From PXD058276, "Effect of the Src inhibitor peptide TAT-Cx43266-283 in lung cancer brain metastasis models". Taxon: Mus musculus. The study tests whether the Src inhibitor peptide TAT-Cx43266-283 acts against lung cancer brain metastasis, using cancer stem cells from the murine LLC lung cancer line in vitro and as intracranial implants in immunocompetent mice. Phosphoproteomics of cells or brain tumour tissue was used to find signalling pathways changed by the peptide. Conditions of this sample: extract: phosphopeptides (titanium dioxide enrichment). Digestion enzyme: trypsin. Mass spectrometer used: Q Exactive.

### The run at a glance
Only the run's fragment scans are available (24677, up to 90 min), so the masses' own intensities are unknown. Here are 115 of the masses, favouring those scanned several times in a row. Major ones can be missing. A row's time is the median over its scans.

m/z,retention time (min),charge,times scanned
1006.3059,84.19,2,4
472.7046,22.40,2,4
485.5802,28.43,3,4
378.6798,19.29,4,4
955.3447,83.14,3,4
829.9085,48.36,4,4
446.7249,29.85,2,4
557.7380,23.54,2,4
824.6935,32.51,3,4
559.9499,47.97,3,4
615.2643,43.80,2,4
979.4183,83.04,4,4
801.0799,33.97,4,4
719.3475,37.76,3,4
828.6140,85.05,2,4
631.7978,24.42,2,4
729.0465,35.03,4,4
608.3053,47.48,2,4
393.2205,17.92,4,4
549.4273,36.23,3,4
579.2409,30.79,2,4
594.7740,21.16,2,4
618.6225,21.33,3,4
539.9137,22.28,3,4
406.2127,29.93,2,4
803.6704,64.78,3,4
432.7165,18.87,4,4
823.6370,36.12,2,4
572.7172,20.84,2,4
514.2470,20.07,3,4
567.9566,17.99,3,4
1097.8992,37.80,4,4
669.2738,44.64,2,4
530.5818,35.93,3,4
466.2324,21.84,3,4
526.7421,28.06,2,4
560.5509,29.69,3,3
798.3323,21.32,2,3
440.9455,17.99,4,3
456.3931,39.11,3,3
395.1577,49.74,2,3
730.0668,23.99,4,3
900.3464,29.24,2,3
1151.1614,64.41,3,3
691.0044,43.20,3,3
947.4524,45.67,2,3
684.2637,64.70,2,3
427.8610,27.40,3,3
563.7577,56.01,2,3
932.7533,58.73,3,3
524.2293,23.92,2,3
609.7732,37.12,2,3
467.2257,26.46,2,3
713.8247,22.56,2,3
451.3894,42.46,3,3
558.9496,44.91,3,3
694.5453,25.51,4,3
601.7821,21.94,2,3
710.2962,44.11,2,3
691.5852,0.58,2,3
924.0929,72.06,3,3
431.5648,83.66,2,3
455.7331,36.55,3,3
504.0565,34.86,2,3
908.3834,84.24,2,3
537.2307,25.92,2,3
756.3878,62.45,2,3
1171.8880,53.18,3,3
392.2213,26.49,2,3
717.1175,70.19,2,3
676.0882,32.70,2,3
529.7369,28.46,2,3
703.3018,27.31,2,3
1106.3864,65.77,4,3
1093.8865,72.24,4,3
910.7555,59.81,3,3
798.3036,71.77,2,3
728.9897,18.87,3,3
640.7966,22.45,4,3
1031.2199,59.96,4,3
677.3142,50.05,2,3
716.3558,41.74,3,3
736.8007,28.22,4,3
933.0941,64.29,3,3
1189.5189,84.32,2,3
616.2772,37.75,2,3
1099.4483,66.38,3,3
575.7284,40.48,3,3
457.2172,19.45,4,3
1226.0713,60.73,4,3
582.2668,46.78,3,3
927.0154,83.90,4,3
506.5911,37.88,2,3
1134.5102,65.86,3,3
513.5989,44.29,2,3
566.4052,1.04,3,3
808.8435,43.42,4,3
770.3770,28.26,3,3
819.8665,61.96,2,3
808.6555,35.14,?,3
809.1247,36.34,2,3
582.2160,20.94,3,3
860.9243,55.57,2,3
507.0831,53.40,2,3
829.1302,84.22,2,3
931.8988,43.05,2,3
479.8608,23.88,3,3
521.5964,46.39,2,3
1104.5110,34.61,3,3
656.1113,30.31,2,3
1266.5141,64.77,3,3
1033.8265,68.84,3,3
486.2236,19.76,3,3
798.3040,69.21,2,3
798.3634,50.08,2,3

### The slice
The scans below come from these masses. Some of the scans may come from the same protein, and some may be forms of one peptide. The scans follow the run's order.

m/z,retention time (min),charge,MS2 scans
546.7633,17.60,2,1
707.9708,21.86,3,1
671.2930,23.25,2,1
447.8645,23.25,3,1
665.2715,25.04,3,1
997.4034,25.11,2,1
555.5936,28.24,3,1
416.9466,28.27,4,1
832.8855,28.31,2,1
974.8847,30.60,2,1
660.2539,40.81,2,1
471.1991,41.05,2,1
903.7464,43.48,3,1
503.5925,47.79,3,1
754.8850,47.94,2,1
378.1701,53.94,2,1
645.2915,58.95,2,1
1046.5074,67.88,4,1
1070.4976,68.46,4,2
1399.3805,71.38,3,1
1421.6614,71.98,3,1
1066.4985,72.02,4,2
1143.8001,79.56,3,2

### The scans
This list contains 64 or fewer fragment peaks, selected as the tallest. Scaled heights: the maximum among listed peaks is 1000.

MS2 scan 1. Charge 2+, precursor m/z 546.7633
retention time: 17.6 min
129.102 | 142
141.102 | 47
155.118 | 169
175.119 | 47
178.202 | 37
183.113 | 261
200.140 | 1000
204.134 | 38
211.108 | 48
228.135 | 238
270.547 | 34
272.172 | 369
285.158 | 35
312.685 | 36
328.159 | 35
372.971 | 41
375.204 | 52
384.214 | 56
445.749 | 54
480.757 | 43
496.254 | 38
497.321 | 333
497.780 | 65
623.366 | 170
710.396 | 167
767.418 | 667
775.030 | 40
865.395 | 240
Peak annotations: y1 +R 175.119, y2 +P 272.172, y4 +PK 497.321, y8 865.395, b2 +NL 228.135, b3 +G 285.158, y6-H3PO4 623.366, y7-H3PO4 710.396, y8-H3PO4 767.418, y8-H3PO4 2+ 384.214, b2-NH3 211.108, a2 200.140, precursor-H3PO4 2+ 497.780
First choice: NLGSGS[Phospho]PKPR [high, 98%]

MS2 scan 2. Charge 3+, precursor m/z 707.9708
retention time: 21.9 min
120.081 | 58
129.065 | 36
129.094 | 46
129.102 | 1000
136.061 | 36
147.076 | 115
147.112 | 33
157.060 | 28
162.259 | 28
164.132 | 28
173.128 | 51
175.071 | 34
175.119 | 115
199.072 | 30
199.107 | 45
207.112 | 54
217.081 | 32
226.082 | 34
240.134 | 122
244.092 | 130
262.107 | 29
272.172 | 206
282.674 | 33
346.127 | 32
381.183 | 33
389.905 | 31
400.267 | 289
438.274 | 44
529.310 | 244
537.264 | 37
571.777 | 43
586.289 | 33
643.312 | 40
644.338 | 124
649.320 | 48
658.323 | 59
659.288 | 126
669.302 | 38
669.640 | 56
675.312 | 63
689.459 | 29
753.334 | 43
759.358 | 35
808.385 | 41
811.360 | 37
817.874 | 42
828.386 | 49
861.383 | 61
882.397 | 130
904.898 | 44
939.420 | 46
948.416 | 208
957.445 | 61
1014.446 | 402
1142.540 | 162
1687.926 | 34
Peak annotations: y1 +R 175.119, y2 +P 272.172, y3 +K 400.267, y4 +E 529.310, y5 +D 644.338, y6 +D 759.358, b5 537.264, b7 +SE 753.334, b8 +E 882.397, y7-H3PO4 828.386, y8-H3PO4 957.445, y9-H3PO4 1014.446, y10-H3PO4 1142.540, y10-H3PO4 2+ 571.777, y14-H3PO4 2+ 817.874, y15-H3PO4 2+ 861.383, y16-H3PO4 2+ 904.898, y17-H3PO4 2+ 948.416, b2-NH3 199.107, precursor-H3PO4 3+ 675.312, internal SS-CO 147.076, internal SS-H2O 157.060, internal SS 175.071, internal SE-H2O 199.072, internal SE 217.081, internal SEE 346.127, immonium F 120.081
First choice: KSSSFSEEKGES[Phospho]DDEKPR [high, 99%]

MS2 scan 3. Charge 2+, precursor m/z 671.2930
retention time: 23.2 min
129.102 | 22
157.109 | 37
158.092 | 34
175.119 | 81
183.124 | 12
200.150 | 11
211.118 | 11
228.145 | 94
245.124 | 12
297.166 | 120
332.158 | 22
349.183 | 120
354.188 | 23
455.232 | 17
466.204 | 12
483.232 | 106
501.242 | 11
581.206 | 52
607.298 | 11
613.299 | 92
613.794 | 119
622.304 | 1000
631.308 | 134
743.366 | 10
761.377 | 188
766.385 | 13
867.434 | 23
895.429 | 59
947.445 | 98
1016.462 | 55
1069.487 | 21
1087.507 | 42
Peak annotations: y1 +R 175.119, y3 +SS 349.183, y7 761.377, y9 +GE 947.445, b2 +RA 228.145, b5 +S[Phospho]GE 581.206, y1-H2O 157.109, y1-NH3 158.092, y2-NH3 245.124, y3-NH3 332.158, y7-H2O 743.366, y10-H3PO4 1016.462, y11-H3PO4 1087.507, b2-NH3 211.118, b3-H3PO4 297.166, b4-H3PO4 354.188, b5-H3PO4 483.232, b8-H3PO4 766.385, b9-H3PO4 895.429, b11-H3PO4 1069.487, a2 200.150, precursor-H3PO4 2+ 622.304
First choice: RAS[Phospho]GEPSVESSR [high, 99%]

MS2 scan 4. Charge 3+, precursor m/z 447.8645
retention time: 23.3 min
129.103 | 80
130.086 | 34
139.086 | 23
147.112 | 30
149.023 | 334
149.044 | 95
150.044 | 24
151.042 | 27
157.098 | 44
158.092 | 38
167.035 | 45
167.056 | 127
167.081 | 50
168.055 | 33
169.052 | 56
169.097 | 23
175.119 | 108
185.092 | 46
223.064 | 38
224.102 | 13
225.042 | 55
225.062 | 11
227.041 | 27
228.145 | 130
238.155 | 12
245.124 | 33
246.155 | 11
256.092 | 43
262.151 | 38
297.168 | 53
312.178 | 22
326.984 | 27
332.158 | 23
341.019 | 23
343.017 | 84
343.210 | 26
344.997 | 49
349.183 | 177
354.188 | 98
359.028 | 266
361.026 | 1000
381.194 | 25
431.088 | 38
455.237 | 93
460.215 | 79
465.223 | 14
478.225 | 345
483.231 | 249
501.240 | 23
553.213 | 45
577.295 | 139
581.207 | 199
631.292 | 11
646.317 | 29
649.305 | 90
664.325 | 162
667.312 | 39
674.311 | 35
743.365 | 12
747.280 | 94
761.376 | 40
The same neutral mass as scan 3, in a different charge state and at about the same time. Recurring here: scan 3's b2, b5, y1, y3 and y7.
Peak annotations: y1 +R 175.119, y2 +S 262.151, y3 +S 349.183, y4 +E 478.225, y5 +V 577.295, y6 +S 664.325, y7 +P 761.376, y7 2+ 381.194, b2 +RA 228.145, b5 +S[Phospho]GE 581.207, y1-NH3 158.092, y2-NH3 245.124, y3-NH3 332.158, y4-H2O 460.215, y6-H2O 646.317, y7-H2O 743.365, y9-H2O 2+ 465.223, b3-H3PO4 297.168, b4-H3PO4 354.188, b5-H3PO4 483.231, b7-H3PO4 667.312, b7-H2O 747.280, a5 553.213, internal PS-CO 157.098, internal PS-H2O 167.081, internal PS 185.092
First choice: RAS[Phospho]GEPSVESSR [high, 99%]

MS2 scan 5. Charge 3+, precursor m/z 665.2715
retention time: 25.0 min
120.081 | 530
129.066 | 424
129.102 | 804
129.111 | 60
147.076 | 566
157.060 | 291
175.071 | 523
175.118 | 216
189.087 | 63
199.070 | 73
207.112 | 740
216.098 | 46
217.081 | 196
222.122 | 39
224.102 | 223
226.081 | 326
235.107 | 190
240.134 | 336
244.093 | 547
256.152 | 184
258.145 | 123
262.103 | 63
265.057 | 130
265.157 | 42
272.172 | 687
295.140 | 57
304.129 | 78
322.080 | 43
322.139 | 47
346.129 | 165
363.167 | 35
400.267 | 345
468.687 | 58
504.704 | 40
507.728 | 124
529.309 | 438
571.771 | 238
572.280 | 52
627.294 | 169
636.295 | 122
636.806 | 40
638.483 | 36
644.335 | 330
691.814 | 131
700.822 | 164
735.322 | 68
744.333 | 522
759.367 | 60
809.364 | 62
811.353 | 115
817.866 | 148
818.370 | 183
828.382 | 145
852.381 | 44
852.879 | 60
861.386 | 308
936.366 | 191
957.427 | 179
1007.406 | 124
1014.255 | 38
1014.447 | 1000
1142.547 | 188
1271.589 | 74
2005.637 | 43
Against scan 2, this peptide measures about 128.10 Da lighter. The peaks in common include that scan's y1, y2, y3, y4, y5 and y6.
Peak annotations: y1 +R 175.118, y2 +P 272.172, y3 +K 400.267, y4 +E 529.309, y4 2+ 265.157, y5 +D 644.335, y6 +D 759.367, b2 +SS 175.071, b3 +S 262.103, y4-H2O 2+ 256.152, y7-H3PO4 828.382, y8-H3PO4 957.427, y9-H3PO4 1014.447, y9-H3PO4 2+ 507.728, y10-H3PO4 1142.547, y10-H3PO4 2+ 571.771, y11-H3PO4 1271.589, y11-H3PO4 2+ 636.295, y12-H3PO4 2+ 700.822, y13-H3PO4 2+ 744.333, y14-H3PO4 2+ 817.866, y15-H3PO4 2+ 861.386, b2-H2O 157.060, b3-H2O 244.093, a2 147.076, internal SE-CO 189.087, internal SE-H2O 199.070, internal SF-CO 207.112, internal SE 217.081, internal SF 235.107, internal EK-H2O 240.134, internal EK 258.145, internal SSF-H2O 304.129, internal SSF 322.139, immonium F 120.081, y14-H3PO4 2+ isotope 818.370
First choice: SSSFSEEKGES[Phospho]DDEKPR [high, 99%]

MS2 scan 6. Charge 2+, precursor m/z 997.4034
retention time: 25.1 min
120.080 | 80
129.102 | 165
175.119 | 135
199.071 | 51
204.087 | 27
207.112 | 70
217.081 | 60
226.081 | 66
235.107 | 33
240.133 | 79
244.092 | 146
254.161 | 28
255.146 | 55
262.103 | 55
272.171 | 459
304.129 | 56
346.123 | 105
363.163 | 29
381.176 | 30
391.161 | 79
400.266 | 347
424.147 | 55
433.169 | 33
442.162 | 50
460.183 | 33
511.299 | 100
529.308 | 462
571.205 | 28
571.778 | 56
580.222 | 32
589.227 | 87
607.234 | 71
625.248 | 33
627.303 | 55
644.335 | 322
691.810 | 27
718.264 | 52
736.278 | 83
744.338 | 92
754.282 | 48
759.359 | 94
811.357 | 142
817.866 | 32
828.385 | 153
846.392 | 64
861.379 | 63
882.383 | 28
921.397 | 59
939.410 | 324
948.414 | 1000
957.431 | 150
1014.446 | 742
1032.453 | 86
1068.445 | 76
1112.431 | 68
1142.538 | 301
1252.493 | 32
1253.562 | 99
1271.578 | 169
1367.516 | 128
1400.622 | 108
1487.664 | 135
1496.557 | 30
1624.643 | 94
Same neutral mass as scan 5, in a different charge state and at about the same time. Shared peaks include that scan's b3, y1, y2, y3, y4, y5 and y6.
Peak annotations: y1 +R 175.119, y2 +P 272.171, y3 +K 400.266, y4 +E 529.308, y5 +D 644.335, y6 +D 759.359, y9 +GES[Phospho] 1112.431, b3 +SSS 262.103, b6 +FSE 625.248, b7 +E 754.282, b8 +K 882.383, b9 +G 939.410, b10 +E 1068.445, y2-H2O 254.161, y2-NH3 255.146, y4-H2O 511.299, y5-NH3 627.303, y7-H3PO4 828.385, y8-H3PO4 957.431, y9-H3PO4 1014.446, y10-H3PO4 1142.538, y10-H3PO4 2+ 571.778, y11-H3PO4 1271.578, y12-H3PO4 1400.622, y13-H3PO4 1487.664, y13-H3PO4 2+ 744.338, y14-H3PO4 2+ 817.866, y15-H3PO4 2+ 861.379, b3-H2O 244.092, b4-H2O 391.161, b6-H2O 607.234, b7-H2O 736.278, b9-H2O 921.397, b12-H3PO4 1252.493, b13-H3PO4 1367.516, b14-H3PO4 1496.557, precursor-H3PO4 2+ 948.414, internal SE-H2O 199.071, internal SF-CO 207.112, internal SE 217.081, internal SF 235.107, internal SEE 346.123, immonium F 120.080
First choice: SSSFSEEKGES[Phospho]DDEKPR [high, 99%]

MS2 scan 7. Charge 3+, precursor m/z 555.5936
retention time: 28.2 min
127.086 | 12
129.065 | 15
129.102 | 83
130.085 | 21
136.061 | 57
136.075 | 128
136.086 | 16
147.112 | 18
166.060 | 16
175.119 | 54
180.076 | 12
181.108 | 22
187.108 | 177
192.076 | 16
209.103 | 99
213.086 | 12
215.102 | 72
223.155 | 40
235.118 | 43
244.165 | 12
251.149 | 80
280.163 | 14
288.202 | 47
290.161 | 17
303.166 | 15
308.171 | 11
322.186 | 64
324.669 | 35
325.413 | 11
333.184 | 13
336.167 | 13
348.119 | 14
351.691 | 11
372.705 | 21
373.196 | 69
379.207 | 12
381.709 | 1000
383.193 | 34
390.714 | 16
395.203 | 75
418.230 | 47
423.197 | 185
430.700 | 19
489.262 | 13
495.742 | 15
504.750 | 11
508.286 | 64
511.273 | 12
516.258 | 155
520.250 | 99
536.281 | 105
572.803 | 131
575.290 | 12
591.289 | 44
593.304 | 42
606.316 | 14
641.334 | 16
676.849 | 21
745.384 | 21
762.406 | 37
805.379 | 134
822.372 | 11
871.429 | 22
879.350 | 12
Peak annotations: y1 +R 175.119, y6 2+ 430.700, b2 +DV 215.102, b4 +AH 423.197, b5 +L 536.281, b6 +G 593.304, b8 +PD 805.379, b10 2+ +PH 520.250, y5-H3PO4 2+ 333.184, y6-H3PO4 762.406, y6-H3PO4 2+ 381.709, y9-H3PO4 2+ 516.258, y10-H3PO4 2+ 572.803, y11-H3PO4 2+ 641.334, y12-H3PO4 2+ 676.849, b6-H2O 575.290, a2 187.108, a4 395.203, a5 508.286, internal AH-CO 181.108, internal AH 209.103, internal PD 213.086, internal HL-CO 223.155, internal PH 235.118, internal HL 251.149, internal VAH 308.171, internal AHL 322.186, internal AHLG 379.207, internal LGPD 383.193
First choice: DVAHLGPDPHRQS[Phospho]R [high, 99%]

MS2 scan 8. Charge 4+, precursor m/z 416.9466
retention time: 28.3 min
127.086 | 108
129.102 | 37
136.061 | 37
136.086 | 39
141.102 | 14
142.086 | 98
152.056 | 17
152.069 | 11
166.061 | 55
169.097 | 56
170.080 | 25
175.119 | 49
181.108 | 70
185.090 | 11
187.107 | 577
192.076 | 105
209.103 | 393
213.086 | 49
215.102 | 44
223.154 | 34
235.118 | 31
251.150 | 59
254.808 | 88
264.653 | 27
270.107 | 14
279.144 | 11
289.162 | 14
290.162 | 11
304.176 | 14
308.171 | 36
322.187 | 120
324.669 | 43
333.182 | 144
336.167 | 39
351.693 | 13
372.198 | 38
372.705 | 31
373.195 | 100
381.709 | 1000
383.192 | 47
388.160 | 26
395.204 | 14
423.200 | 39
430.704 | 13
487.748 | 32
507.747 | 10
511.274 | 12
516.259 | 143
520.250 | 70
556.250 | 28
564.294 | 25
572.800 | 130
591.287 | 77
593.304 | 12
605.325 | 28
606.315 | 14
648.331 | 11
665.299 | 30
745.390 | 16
The same neutral mass as scan 7, in a different charge state and at about the same time. The peaks in common include scan 7's b2, b4, b6, b10 2+, y1 and y6 2+.
Peak annotations: y1 +R 175.119, y6 2+ 430.704, b2 +DV 215.102, b4 +AH 423.200, b6 +LG 593.304, b10 2+ 520.250, y3-H3PO4 372.198, y4-H3PO4 2+ 264.653, y5-H3PO4 2+ 333.182, y6-H3PO4 2+ 381.709, y8-H3PO4 2+ 487.748, y9-H3PO4 2+ 516.259, y9-H2O 2+ 556.250, y10-H3PO4 2+ 572.800, a2 187.107, a4 395.204, internal AH-CO 181.108, internal PD-CO 185.090, internal AH 209.103, internal PD 213.086, internal HL-CO 223.154, internal PH 235.118, internal HL 251.150, internal GPD 270.107, internal VAH 308.171, internal AHL 322.187, internal LGPD 383.192
First choice: DVAHLGPDPHRQS[Phospho]R [high, 99%]

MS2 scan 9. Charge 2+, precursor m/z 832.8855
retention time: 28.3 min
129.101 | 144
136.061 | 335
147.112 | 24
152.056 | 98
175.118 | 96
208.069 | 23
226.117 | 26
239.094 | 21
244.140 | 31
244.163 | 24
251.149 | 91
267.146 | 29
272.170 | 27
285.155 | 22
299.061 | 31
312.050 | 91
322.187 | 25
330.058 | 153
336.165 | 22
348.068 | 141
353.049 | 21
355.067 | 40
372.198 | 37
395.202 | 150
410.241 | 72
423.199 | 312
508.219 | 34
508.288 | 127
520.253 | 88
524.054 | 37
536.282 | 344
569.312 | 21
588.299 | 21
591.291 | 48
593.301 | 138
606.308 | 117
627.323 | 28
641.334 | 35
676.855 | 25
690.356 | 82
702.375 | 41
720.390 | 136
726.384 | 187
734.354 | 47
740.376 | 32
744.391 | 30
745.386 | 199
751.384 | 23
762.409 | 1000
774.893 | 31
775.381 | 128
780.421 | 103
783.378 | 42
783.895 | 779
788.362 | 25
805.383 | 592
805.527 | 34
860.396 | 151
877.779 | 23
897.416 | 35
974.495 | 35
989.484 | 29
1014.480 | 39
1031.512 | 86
The same neutral mass as scan 8, in a different charge state and at about the same time. Recurring here: that scan's b4, b6, b10 2+ and y1.
Peak annotations: y1 +R 175.118, y6 860.396, y13 2+ 775.381, b4 423.199, b5 +L 536.282, b6 +G 593.301, b7 +P 690.356, b8 +D 805.383, b10 2+ +PH 520.253, y2-H3PO4 244.140, y3-H3PO4 372.198, y6-H3PO4 762.409, y8-H3PO4 974.495, y9-H3PO4 1031.512, y11-H3PO4 2+ 641.334, y12-H3PO4 2+ 676.855, y13-H3PO4 2+ 726.384, a4 395.202, a5 508.288, precursor-H3PO4 2+ 783.895, internal HL 251.149, internal AHL 322.187
First choice: DVAHLGPDPHRQS[Phospho]R [high, 99%]

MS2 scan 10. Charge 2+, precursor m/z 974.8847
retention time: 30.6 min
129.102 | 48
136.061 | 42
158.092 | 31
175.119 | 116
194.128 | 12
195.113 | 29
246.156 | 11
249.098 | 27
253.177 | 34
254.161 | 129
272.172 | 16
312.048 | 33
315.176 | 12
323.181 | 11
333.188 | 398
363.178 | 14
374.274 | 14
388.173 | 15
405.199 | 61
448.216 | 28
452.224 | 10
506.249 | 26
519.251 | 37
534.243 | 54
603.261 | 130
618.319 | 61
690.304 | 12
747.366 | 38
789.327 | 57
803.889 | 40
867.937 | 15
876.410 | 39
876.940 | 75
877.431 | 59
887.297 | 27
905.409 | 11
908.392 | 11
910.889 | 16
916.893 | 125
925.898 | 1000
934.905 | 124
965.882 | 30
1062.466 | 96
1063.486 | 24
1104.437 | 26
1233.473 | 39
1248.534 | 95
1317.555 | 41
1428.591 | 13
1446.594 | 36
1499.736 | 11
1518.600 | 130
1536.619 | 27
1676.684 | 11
Peak annotations: y1 +R 175.119, y2 +A 246.156, y3 +S 333.188, y4 +D 448.216, y5 +A 519.251, y6 +V 618.319, y7 +E 747.366, y8 +E 876.410, y10 +GE 1062.466, y12 +GE 1248.534, b2 +[Gln->pyro-Glu]-QH 249.098, b3 +R 405.199, b4 +E 534.243, b7 +S[Phospho]GE 887.297, y1-NH3 158.092, y3-H2O 315.176, y13-H3PO4 1317.555, y14-H3PO4 1446.594, b3-NH3 388.173, b5-H3PO4 603.261, b7-H3PO4 789.327, b10-H3PO4 1104.437, b11-H3PO4 1233.473, b14-H3PO4 1518.600, b16-H3PO4 1676.684, a4 506.249, precursor-H3PO4 2+ 925.898, precursor-H2O 2+ 965.882
First choice: [Gln->pyro-Glu]-QHRES[Phospho]GEGEEEVADSAR [high, 99%]

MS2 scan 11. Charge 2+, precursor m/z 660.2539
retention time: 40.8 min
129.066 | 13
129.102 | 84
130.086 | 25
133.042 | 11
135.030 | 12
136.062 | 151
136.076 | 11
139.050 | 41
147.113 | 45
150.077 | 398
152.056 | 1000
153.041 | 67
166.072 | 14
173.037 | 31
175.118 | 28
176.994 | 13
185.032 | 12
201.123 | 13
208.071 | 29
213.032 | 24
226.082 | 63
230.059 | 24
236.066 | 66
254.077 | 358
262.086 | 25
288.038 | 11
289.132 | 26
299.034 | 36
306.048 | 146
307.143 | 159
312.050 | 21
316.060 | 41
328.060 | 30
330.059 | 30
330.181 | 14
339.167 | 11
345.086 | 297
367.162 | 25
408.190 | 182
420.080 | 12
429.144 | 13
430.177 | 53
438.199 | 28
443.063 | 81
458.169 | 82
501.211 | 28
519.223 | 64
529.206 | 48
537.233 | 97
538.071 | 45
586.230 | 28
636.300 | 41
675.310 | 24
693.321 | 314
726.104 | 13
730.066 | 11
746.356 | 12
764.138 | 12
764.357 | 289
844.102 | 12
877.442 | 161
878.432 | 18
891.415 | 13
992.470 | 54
Peak annotations: y1 +K 147.113, y2 +C[Carbamidomethyl] 307.143, y3 +T 408.190, y4 +E 537.233, y5 +V 636.300, y6 +G 693.321, y7 +A 764.357, y8 +L 877.442, y9 +D 992.470, b3 +S[Phospho]C[Carbamidomethyl]D 443.063, y1-H2O 129.102, y1-NH3 130.086, y2-H2O 289.132, y4-H2O 519.223, y6-H2O 675.310, b2-H3PO4 230.059, b3-H3PO4 345.086, b4-H3PO4 458.169, b5-H3PO4 529.206, b6-H3PO4 586.230, immonium C(cam) 133.042
First choice: S[Phospho]C[Carbamidomethyl]DLAGVETC[Carbamidomethyl]K [high, 99%]

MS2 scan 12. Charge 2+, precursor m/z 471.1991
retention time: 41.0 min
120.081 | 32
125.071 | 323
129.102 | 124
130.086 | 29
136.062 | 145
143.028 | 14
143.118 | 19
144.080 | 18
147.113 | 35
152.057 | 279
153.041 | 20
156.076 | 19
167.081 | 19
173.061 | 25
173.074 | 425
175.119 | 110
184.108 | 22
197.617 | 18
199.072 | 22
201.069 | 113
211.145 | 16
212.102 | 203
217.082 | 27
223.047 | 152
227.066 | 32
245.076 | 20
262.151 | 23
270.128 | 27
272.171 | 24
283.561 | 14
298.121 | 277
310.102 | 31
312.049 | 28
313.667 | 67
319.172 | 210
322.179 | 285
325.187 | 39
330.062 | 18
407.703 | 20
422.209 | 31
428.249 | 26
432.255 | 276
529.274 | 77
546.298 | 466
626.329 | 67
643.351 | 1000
Peak annotations: y1 +R 175.119, y2 +S 262.151, y3 +G 319.172, y4 +L 432.255, y5 +N 546.298, y6 +P 643.351, y6 2+ 322.179, y5-NH3 529.274, y6-NH3 626.329, y6-NH3 2+ 313.667, b2-H3PO4 201.069, b3-H3PO4 298.121, precursor-H3PO4 2+ 422.209, internal PN-CO 184.108, internal PN 212.102, internal PNL 325.187
First choice: S[Phospho]MPNLGSR [high, 99%]

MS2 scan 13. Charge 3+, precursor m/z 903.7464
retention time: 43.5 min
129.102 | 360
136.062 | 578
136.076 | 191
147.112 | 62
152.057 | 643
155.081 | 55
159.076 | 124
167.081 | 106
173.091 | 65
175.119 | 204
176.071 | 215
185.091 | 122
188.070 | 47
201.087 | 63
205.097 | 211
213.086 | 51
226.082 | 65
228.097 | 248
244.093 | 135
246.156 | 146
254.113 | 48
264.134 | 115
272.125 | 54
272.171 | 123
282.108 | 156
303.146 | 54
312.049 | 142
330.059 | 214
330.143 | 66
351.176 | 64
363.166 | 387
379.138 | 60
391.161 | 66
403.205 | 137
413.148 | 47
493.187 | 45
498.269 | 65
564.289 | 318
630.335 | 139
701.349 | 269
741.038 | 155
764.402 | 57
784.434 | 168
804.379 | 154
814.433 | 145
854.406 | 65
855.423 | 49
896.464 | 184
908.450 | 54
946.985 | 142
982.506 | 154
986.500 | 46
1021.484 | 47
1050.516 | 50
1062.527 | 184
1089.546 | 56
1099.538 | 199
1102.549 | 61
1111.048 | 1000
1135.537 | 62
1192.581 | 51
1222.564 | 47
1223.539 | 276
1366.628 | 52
Peak annotations: y1 +R 175.119, y5 564.289, y6 +H 701.349, y6 2+ 351.176, y7 +L 814.433, y17 2+ 896.464, y18 2+ +T 946.985, y19 2+ +A 982.506, y20 2+ +C[Carbamidomethyl] 1062.527, y21 2+ +P 1111.048, y22 2+ +Y 1192.581, b2 +SA 159.076, b3-H3PO4 228.097, b4-H3PO4 391.161, immonium Y 136.076
First choice: SAS[Phospho]YPC[Carbamidomethyl]ATPRPGAPETTALHGGFQR [fairly high, 90%]; or S[Phospho]ASYPC[Carbamidomethyl]ATPRPGAPETTALHGGFQR [very low, 5%]
Positional isomers that this scan does not fully resolve.

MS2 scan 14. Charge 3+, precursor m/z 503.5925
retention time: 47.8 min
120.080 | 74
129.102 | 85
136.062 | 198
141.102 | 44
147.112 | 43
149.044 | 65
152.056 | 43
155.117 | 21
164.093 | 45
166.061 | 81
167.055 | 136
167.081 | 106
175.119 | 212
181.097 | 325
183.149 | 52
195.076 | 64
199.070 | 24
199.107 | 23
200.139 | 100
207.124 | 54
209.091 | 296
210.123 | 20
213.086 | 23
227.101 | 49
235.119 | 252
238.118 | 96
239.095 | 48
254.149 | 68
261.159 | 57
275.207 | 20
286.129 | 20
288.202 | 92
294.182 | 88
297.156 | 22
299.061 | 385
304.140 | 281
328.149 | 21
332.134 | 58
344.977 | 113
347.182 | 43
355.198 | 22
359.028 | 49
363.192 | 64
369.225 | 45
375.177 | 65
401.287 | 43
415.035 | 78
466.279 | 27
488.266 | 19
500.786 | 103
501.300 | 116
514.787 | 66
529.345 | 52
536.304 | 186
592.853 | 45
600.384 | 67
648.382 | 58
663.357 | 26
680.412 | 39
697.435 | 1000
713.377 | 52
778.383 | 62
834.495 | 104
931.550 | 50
Peak annotations: y1 +R 175.119, y2 +L 288.202, y3 +L 401.287, y4 +Q 529.345, y5 +A 600.384, y6 +P 697.435, y7 +H 834.495, y8 +P 931.550, y8 2+ 466.279, b2 +EP 227.101, y6-NH3 680.412, y9-H3PO4 2+ 500.786, y10-H3PO4 2+ 536.304, y11-H3PO4 2+ 592.853, b2-H2O 209.091, a2 199.107, internal PAQ 297.156
First choice: EPLAS[Phospho]PHPAQLLR [high, 99%]

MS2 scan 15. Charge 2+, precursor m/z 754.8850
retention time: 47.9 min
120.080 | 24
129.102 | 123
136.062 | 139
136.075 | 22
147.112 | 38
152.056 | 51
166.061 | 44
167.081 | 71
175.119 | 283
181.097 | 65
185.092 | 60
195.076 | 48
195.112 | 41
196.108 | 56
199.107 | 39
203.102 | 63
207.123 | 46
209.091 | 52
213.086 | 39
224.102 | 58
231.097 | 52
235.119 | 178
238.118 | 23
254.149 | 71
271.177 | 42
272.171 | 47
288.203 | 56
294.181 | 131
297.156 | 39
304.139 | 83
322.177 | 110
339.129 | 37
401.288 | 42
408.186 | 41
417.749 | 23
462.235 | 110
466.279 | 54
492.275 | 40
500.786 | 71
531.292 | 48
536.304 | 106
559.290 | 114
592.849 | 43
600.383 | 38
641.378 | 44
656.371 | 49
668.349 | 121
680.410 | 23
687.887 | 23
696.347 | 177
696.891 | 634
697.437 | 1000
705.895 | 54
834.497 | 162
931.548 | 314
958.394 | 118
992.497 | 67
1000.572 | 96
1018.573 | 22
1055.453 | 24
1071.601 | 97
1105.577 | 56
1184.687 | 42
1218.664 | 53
The same neutral mass as scan 14, in a different charge state and at about the same time. Recurring here: scan 14's y1, y2, y3, y5, y6, y7, y8 and y8 2+.
Peak annotations: y1 +R 175.119, y2 +L 288.203, y3 +L 401.288, y5 +AQ 600.383, y6 +P 697.437, y7 +H 834.497, y7 2+ 417.749, y8 +P 931.548, y8 2+ 466.279, y2-NH3 271.177, y6-NH3 680.410, y9-H3PO4 1000.572, y9-H3PO4 2+ 500.786, y10-H3PO4 1071.601, y10-H3PO4 2+ 536.304, y11-H3PO4 1184.687, y11-H3PO4 2+ 592.849, y12-H3PO4 2+ 641.378, b2-H2O 209.091, b3-H2O 322.177, a2 199.107, precursor-H3PO4 2+ 705.895, internal PH-CO 207.123, internal PH 235.119, internal PAQ 297.156
First choice: EPLAS[Phospho]PHPAQLLR [high, 99%]

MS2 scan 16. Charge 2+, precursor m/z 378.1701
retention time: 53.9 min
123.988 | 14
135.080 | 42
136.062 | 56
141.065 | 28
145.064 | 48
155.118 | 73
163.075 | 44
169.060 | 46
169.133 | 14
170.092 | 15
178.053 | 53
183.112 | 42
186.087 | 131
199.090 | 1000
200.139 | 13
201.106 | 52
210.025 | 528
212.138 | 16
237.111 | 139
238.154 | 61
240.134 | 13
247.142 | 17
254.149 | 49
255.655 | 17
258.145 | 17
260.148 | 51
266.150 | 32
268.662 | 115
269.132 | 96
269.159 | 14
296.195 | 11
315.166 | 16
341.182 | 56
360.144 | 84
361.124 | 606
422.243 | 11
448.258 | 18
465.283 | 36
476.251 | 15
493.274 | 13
Peak annotations: b2 +AN 186.087, y3-H3PO4 258.145, b2-NH3 169.060
First choice: ANITS[Phospho]LG [medium, 75%]; or ANIT[Phospho]SLG [very low, 10%]
Positional isomers that this scan does not fully resolve.

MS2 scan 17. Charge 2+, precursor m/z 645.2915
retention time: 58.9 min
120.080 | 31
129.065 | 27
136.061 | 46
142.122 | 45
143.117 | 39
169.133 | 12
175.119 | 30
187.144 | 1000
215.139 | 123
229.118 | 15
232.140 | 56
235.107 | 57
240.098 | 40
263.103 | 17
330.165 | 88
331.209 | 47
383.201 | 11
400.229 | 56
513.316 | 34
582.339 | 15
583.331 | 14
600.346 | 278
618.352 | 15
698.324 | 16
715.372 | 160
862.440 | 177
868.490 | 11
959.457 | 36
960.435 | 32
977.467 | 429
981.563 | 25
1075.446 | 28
Peak annotations: y1 +R 175.119, y2 +G 232.140, y3 +V 331.209, y6 +SLS[Phospho] 698.324, y9 +DFD 1075.446, b2 +TI 215.139, b3 +D 330.165, y4-H3PO4 400.229, y5-H3PO4 513.316, y6-H3PO4 600.346, y7-H3PO4 715.372, y8-H3PO4 862.440, y9-H3PO4 977.467, a2 187.144, internal ID 229.118, internal DF-CO 235.107, internal DF 263.103, immonium F 120.080
First choice: TIDFDSLS[Phospho]VGR [fairly high, 95%]

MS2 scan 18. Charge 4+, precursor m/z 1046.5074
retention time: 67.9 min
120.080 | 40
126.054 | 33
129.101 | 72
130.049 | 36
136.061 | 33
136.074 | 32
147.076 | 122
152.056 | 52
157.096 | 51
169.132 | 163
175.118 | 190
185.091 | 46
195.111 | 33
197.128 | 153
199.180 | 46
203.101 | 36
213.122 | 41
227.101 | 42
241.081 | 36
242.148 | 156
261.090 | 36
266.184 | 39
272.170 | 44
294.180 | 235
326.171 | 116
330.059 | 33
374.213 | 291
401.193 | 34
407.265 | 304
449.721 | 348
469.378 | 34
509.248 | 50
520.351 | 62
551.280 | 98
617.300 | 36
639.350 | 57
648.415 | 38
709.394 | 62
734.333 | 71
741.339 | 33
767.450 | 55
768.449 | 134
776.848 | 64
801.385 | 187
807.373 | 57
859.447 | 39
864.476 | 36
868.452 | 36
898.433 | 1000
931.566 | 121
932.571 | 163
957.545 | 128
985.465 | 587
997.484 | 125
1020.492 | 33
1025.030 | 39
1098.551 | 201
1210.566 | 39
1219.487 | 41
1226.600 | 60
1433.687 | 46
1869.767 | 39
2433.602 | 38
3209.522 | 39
Peak annotations: y1 +R 175.118, y4 +AGA 374.213, y8 801.385, y8 2+ 401.193, y9 +P 898.433, y9 2+ 449.721, y10 +S 985.465, y11 +L 1098.551, y12 +Q 1226.600, y17-H2O 2+ 864.476, b16-H2O 1869.767, internal SP-CO 157.096, internal PV-CO 169.132, internal SP 185.091, internal PP 195.111, internal PV 197.128, internal EP 227.101, internal IQ 242.148, internal EM 261.090, internal PPV 294.180, internal EPV 326.171, internal PPVL 407.265, internal PPVLI 520.351, internal PVEGPA 551.280
First choice: EASS[Phospho]PPTHIQLQEEMEPVEGPAPPVLIQLSPPNTDAGAR [low, 45%]; or EAS[Phospho]SPPTHIQLQEEMEPVEGPAPPVLIQLSPPNTDAGAR [very low, 10%]
Positional isomers that this scan does not fully resolve.

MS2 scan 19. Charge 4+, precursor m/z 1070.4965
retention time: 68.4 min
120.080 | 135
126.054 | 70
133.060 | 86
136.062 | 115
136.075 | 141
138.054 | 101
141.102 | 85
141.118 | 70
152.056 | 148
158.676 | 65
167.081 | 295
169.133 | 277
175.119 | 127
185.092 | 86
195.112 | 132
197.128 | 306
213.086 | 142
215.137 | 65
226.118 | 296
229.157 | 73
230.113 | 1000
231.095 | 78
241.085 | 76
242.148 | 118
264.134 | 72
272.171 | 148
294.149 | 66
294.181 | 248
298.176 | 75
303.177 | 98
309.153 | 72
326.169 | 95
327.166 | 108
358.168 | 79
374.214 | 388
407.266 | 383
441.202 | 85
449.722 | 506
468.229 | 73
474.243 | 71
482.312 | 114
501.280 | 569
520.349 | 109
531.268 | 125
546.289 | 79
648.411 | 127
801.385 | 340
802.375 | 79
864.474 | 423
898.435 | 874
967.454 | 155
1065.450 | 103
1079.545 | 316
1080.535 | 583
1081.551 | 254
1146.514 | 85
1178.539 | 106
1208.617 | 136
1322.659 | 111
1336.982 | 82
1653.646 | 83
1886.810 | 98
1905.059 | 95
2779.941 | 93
Peak annotations: y1 +R 175.119, y3 +GA 303.177, y4 +A 374.214, y8 801.385, y9 +P 898.435, y9 2+ 449.722, y10-H3PO4 967.454, y11-H3PO4 1080.535, y17-H3PO4 2+ 864.474, internal GPA 226.118, internal PPV 294.181, internal PPN 309.153, internal EPV 326.169, internal PPVL 407.266, internal PPVLI 520.349, internal PPVLIQ 648.411
First choice: EASS[Phospho]PPTHIQLQEEM[Oxidation]EPVEGPAPPVLIQLS[Phospho]PPNTDAGAR [low, 45%]; or EAS[Phospho]SPPTHIQLQEEM[Oxidation]EPVEGPAPPVLIQLS[Phospho]PPNTDAGAR [very low, 10%]
Positional isomers that this scan does not fully resolve.

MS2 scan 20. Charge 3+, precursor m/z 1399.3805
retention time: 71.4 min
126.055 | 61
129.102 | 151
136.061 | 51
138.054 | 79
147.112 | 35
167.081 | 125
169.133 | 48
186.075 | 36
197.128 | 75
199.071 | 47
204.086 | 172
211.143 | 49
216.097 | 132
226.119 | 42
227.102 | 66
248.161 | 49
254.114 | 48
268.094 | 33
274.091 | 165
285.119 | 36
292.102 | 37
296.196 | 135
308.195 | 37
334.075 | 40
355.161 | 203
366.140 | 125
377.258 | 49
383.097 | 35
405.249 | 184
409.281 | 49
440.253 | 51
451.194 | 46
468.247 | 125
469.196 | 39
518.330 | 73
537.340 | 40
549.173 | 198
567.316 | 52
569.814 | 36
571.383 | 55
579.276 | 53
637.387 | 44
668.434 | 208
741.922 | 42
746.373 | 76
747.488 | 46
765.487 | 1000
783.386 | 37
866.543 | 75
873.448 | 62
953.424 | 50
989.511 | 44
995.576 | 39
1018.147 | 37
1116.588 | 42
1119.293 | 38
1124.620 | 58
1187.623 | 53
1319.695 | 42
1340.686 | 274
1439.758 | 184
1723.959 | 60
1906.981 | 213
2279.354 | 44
Peak annotations: y1 +K 147.112, y2 +T 248.161, y5 +PLL 571.383, y6 +P 668.434, y7 +P 765.487, y8 +T 866.543, y9 +E 995.576, y10 +E 1124.620, y12 +SE 1340.686, y13 +V 1439.758, y17 1906.981, b2 +SQ 216.097, b3 +S[Phospho] 383.097, y1-H2O 129.102, y7-H2O 747.488, b2-NH3 199.071, b3-H3PO4 285.119, b5-H3PO4 469.196, b5-H2O 549.173, b9-H3PO4 873.448, b9-H2O 953.424, internal PV-CO 169.133, internal PV 197.128, internal PL 211.143, internal QP 226.119, internal PE 227.102, internal PVV 296.196, internal PPL 308.195, internal QPE 355.161, internal PPPL 405.249, internal PVVL 409.281, internal LQPE 468.247, internal PPPLL 518.330, internal PVVLQ 537.340, internal PEQIV 567.316
First choice: SQS[Phospho]PSPPPLPEDLEKAPVVLQPEQIVSEEETPPPLLTK [medium, 80%]; or SQSPS[Phospho]PPPLPEDLEKAPVVLQPEQIVSEEETPPPLLTK [very low, 10%]
Positional isomers that this scan does not fully resolve.

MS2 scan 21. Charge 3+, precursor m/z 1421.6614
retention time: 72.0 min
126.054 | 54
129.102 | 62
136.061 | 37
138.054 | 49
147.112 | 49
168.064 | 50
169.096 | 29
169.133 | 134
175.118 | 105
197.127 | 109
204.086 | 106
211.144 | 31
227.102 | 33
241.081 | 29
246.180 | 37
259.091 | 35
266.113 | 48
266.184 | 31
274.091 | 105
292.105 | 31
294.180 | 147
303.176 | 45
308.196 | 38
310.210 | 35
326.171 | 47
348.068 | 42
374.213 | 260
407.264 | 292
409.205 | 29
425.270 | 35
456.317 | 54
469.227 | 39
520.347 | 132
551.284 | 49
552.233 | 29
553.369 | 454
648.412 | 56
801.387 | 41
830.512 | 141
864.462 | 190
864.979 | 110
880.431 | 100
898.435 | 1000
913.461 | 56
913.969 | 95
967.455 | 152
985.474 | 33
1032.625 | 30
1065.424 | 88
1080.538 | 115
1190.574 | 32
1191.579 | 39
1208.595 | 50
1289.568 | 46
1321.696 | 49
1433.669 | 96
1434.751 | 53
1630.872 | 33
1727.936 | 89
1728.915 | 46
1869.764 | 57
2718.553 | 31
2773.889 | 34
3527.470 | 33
Peak annotations: y1 +R 175.118, y3 +GA 303.176, y4 +A 374.213, y8 801.387, y9 +P 898.435, y10 +S[Phospho] 1065.424, y17 2+ 913.461, y9-H2O 880.431, y10-H3PO4 967.455, y11-H3PO4 1080.538, y12-H3PO4 1208.595, y16-H3PO4 1630.872, y17-H3PO4 1727.936, b16-H2O 1869.764, internal PA 169.096, internal PV-CO 169.133, internal PV 197.127, internal EP 227.102, internal EE-H2O 241.081, internal EE 259.091, internal PPV 294.180, internal PVL 310.210, internal EPV 326.171, internal PPVL 407.264, internal PPVLI 520.347, internal PVEGPA 551.284, y17 2+ isotope 913.969
First choice: EASS[Phospho]PPTHIQLQEEMEPVEGPAPPVLIQLS[Phospho]PPNTDAGAR [medium, 70%]; or EAS[Phospho]SPPTHIQLQEEMEPVEGPAPPVLIQLS[Phospho]PPNTDAGAR [very low, 20%]
Positional isomers that this scan does not fully resolve.

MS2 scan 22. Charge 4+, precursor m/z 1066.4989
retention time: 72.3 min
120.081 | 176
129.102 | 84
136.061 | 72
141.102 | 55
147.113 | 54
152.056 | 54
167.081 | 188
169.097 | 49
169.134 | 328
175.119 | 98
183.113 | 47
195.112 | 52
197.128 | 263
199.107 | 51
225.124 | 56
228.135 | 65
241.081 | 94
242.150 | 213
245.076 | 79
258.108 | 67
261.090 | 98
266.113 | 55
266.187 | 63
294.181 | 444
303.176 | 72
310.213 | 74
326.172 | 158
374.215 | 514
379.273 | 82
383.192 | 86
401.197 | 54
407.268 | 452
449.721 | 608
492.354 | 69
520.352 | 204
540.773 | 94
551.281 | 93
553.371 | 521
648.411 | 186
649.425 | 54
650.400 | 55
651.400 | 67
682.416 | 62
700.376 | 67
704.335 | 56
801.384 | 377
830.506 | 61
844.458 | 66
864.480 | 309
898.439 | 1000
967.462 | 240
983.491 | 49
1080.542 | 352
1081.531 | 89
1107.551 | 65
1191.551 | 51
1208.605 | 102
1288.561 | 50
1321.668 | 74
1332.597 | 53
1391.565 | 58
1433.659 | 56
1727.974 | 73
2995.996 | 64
Peak annotations: y1 +R 175.119, y3 +GA 303.176, y4 +A 374.215, y7 +NTD 704.335, y8 +P 801.384, y8 2+ 401.197, y9 +P 898.439, y9 2+ 449.721, y10-H3PO4 967.462, y11-H3PO4 1080.542, y11-H3PO4 2+ 540.773, y12-H3PO4 1208.605, y12-H2O 1288.561, y17-H3PO4 2+ 864.480, y21-H2O 2+ 1081.531, internal PA-CO 141.102, internal PA 169.097, internal PV-CO 169.134, internal PP 195.112, internal PV 197.128, internal PT 199.107, internal IQ 242.150, internal QE 258.108, internal EM 261.090, internal PPV 294.181, internal PVL 310.213, internal EPV 326.172, internal PVEG 383.192, internal PPVL 407.268, internal PPVLI 520.352, internal PVEGPA 551.281, internal PPVLIQ 648.411
First choice: EASS[Phospho]PPTHIQLQEEMEPVEGPAPPVLIQLS[Phospho]PPNTDAGAR [medium, 70%]; or EAS[Phospho]SPPTHIQLQEEMEPVEGPAPPVLIQLS[Phospho]PPNTDAGAR [very low, 15%]; or EASSPPT[Phospho]HIQLQEEMEPVEGPAPPVLIQLS[Phospho]PPNTDAGAR [very low, 5%]
Positional isomers that this scan does not fully resolve.

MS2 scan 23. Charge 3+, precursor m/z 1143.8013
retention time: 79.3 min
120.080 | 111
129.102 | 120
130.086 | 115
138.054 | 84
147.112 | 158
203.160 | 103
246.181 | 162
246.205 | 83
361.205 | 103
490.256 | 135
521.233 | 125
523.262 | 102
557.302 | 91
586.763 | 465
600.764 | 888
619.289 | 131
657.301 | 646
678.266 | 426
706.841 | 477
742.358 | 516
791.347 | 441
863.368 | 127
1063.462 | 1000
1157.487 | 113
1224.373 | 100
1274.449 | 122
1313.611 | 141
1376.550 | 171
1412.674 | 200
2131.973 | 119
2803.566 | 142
Peak annotations: none made
First choice: unidentified

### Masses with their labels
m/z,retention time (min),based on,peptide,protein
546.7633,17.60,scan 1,NLGSGS[Phospho]PKPR,Dpysl2
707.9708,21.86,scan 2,KSSSFSEEKGES[Phospho]DDEKPR,Acin1
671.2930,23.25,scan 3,RAS[Phospho]GEPSVESSR,Dpysl2
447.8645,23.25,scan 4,RAS[Phospho]GEPSVESSR,Dpysl2
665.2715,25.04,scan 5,SSSFSEEKGES[Phospho]DDEKPR,Acin1
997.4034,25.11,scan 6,SSSFSEEKGES[Phospho]DDEKPR,Acin1
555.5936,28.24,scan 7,DVAHLGPDPHRQS[Phospho]R,Dpysl2
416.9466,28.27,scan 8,DVAHLGPDPHRQS[Phospho]R,Dpysl2
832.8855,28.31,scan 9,DVAHLGPDPHRQS[Phospho]R,Dpysl2
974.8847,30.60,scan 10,[Gln->pyro-Glu]-QHRES[Phospho]GEGEEEVADSAR,Lrrc47
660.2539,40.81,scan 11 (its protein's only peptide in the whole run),S[Phospho]C[Carbamidomethyl]DLAGVETC[Carbamidomethyl]K,Lcmt1 (rests on one peptide)
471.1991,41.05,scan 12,S[Phospho]MPNLGSR,Adgrl3
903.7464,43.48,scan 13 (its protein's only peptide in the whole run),SAS[Phospho]YPC[Carbamidomethyl]ATPRPGAPETTALHGGFQR (site uncertain),Atg9a (rests on one peptide)
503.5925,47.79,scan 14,EPLAS[Phospho]PHPAQLLR,Acin1
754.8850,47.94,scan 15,EPLAS[Phospho]PHPAQLLR,Acin1
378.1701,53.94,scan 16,ANITS[Phospho]LG (site uncertain),Dpysl2
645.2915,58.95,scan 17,TIDFDSLS[Phospho]VGR,Dpysl2
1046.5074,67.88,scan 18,EASS[Phospho]PPTHIQLQEEMEPVEGPAPPVLIQLSPPNTDAGAR (only a guess),"Acin1, if the peptide is right"
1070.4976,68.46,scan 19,EASS[Phospho]PPTHIQLQEEM[Oxidation]EPVEGPAPPVLIQLS[Phospho]PPNTDAGAR (only a guess),"Acin1, if the peptide is right"
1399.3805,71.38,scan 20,SQS[Phospho]PSPPPLPEDLEKAPVVLQPEQIVSEEETPPPLLTK (site uncertain),Acin1
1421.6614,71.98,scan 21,EASS[Phospho]PPTHIQLQEEMEPVEGPAPPVLIQLS[Phospho]PPNTDAGAR (site uncertain),Acin1
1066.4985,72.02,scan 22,EASS[Phospho]PPTHIQLQEEMEPVEGPAPPVLIQLS[Phospho]PPNTDAGAR (site uncertain),Acin1
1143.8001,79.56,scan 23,unknown,-

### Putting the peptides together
- Scans 1, 3, 4, 7, 8, 9, 16 and 17: 5 peptides of Dihydropyrimidinase-related protein 2 (Dpysl2, A0AAQ4VMY7). These scans cover residues 22-31, 49-59, 70-95 and 667-673 of its 673 residues.
- Scans 2, 5, 6, 14, 15, 20, 21 and 22: 5 peptides of Apoptotic chromatin condensation inducer in the nucleus (Acin1, Q9JIX8). These scans cover residues 205-222 and 387-476 of its 1338 residues. Scans 18 and 19 may belong here too.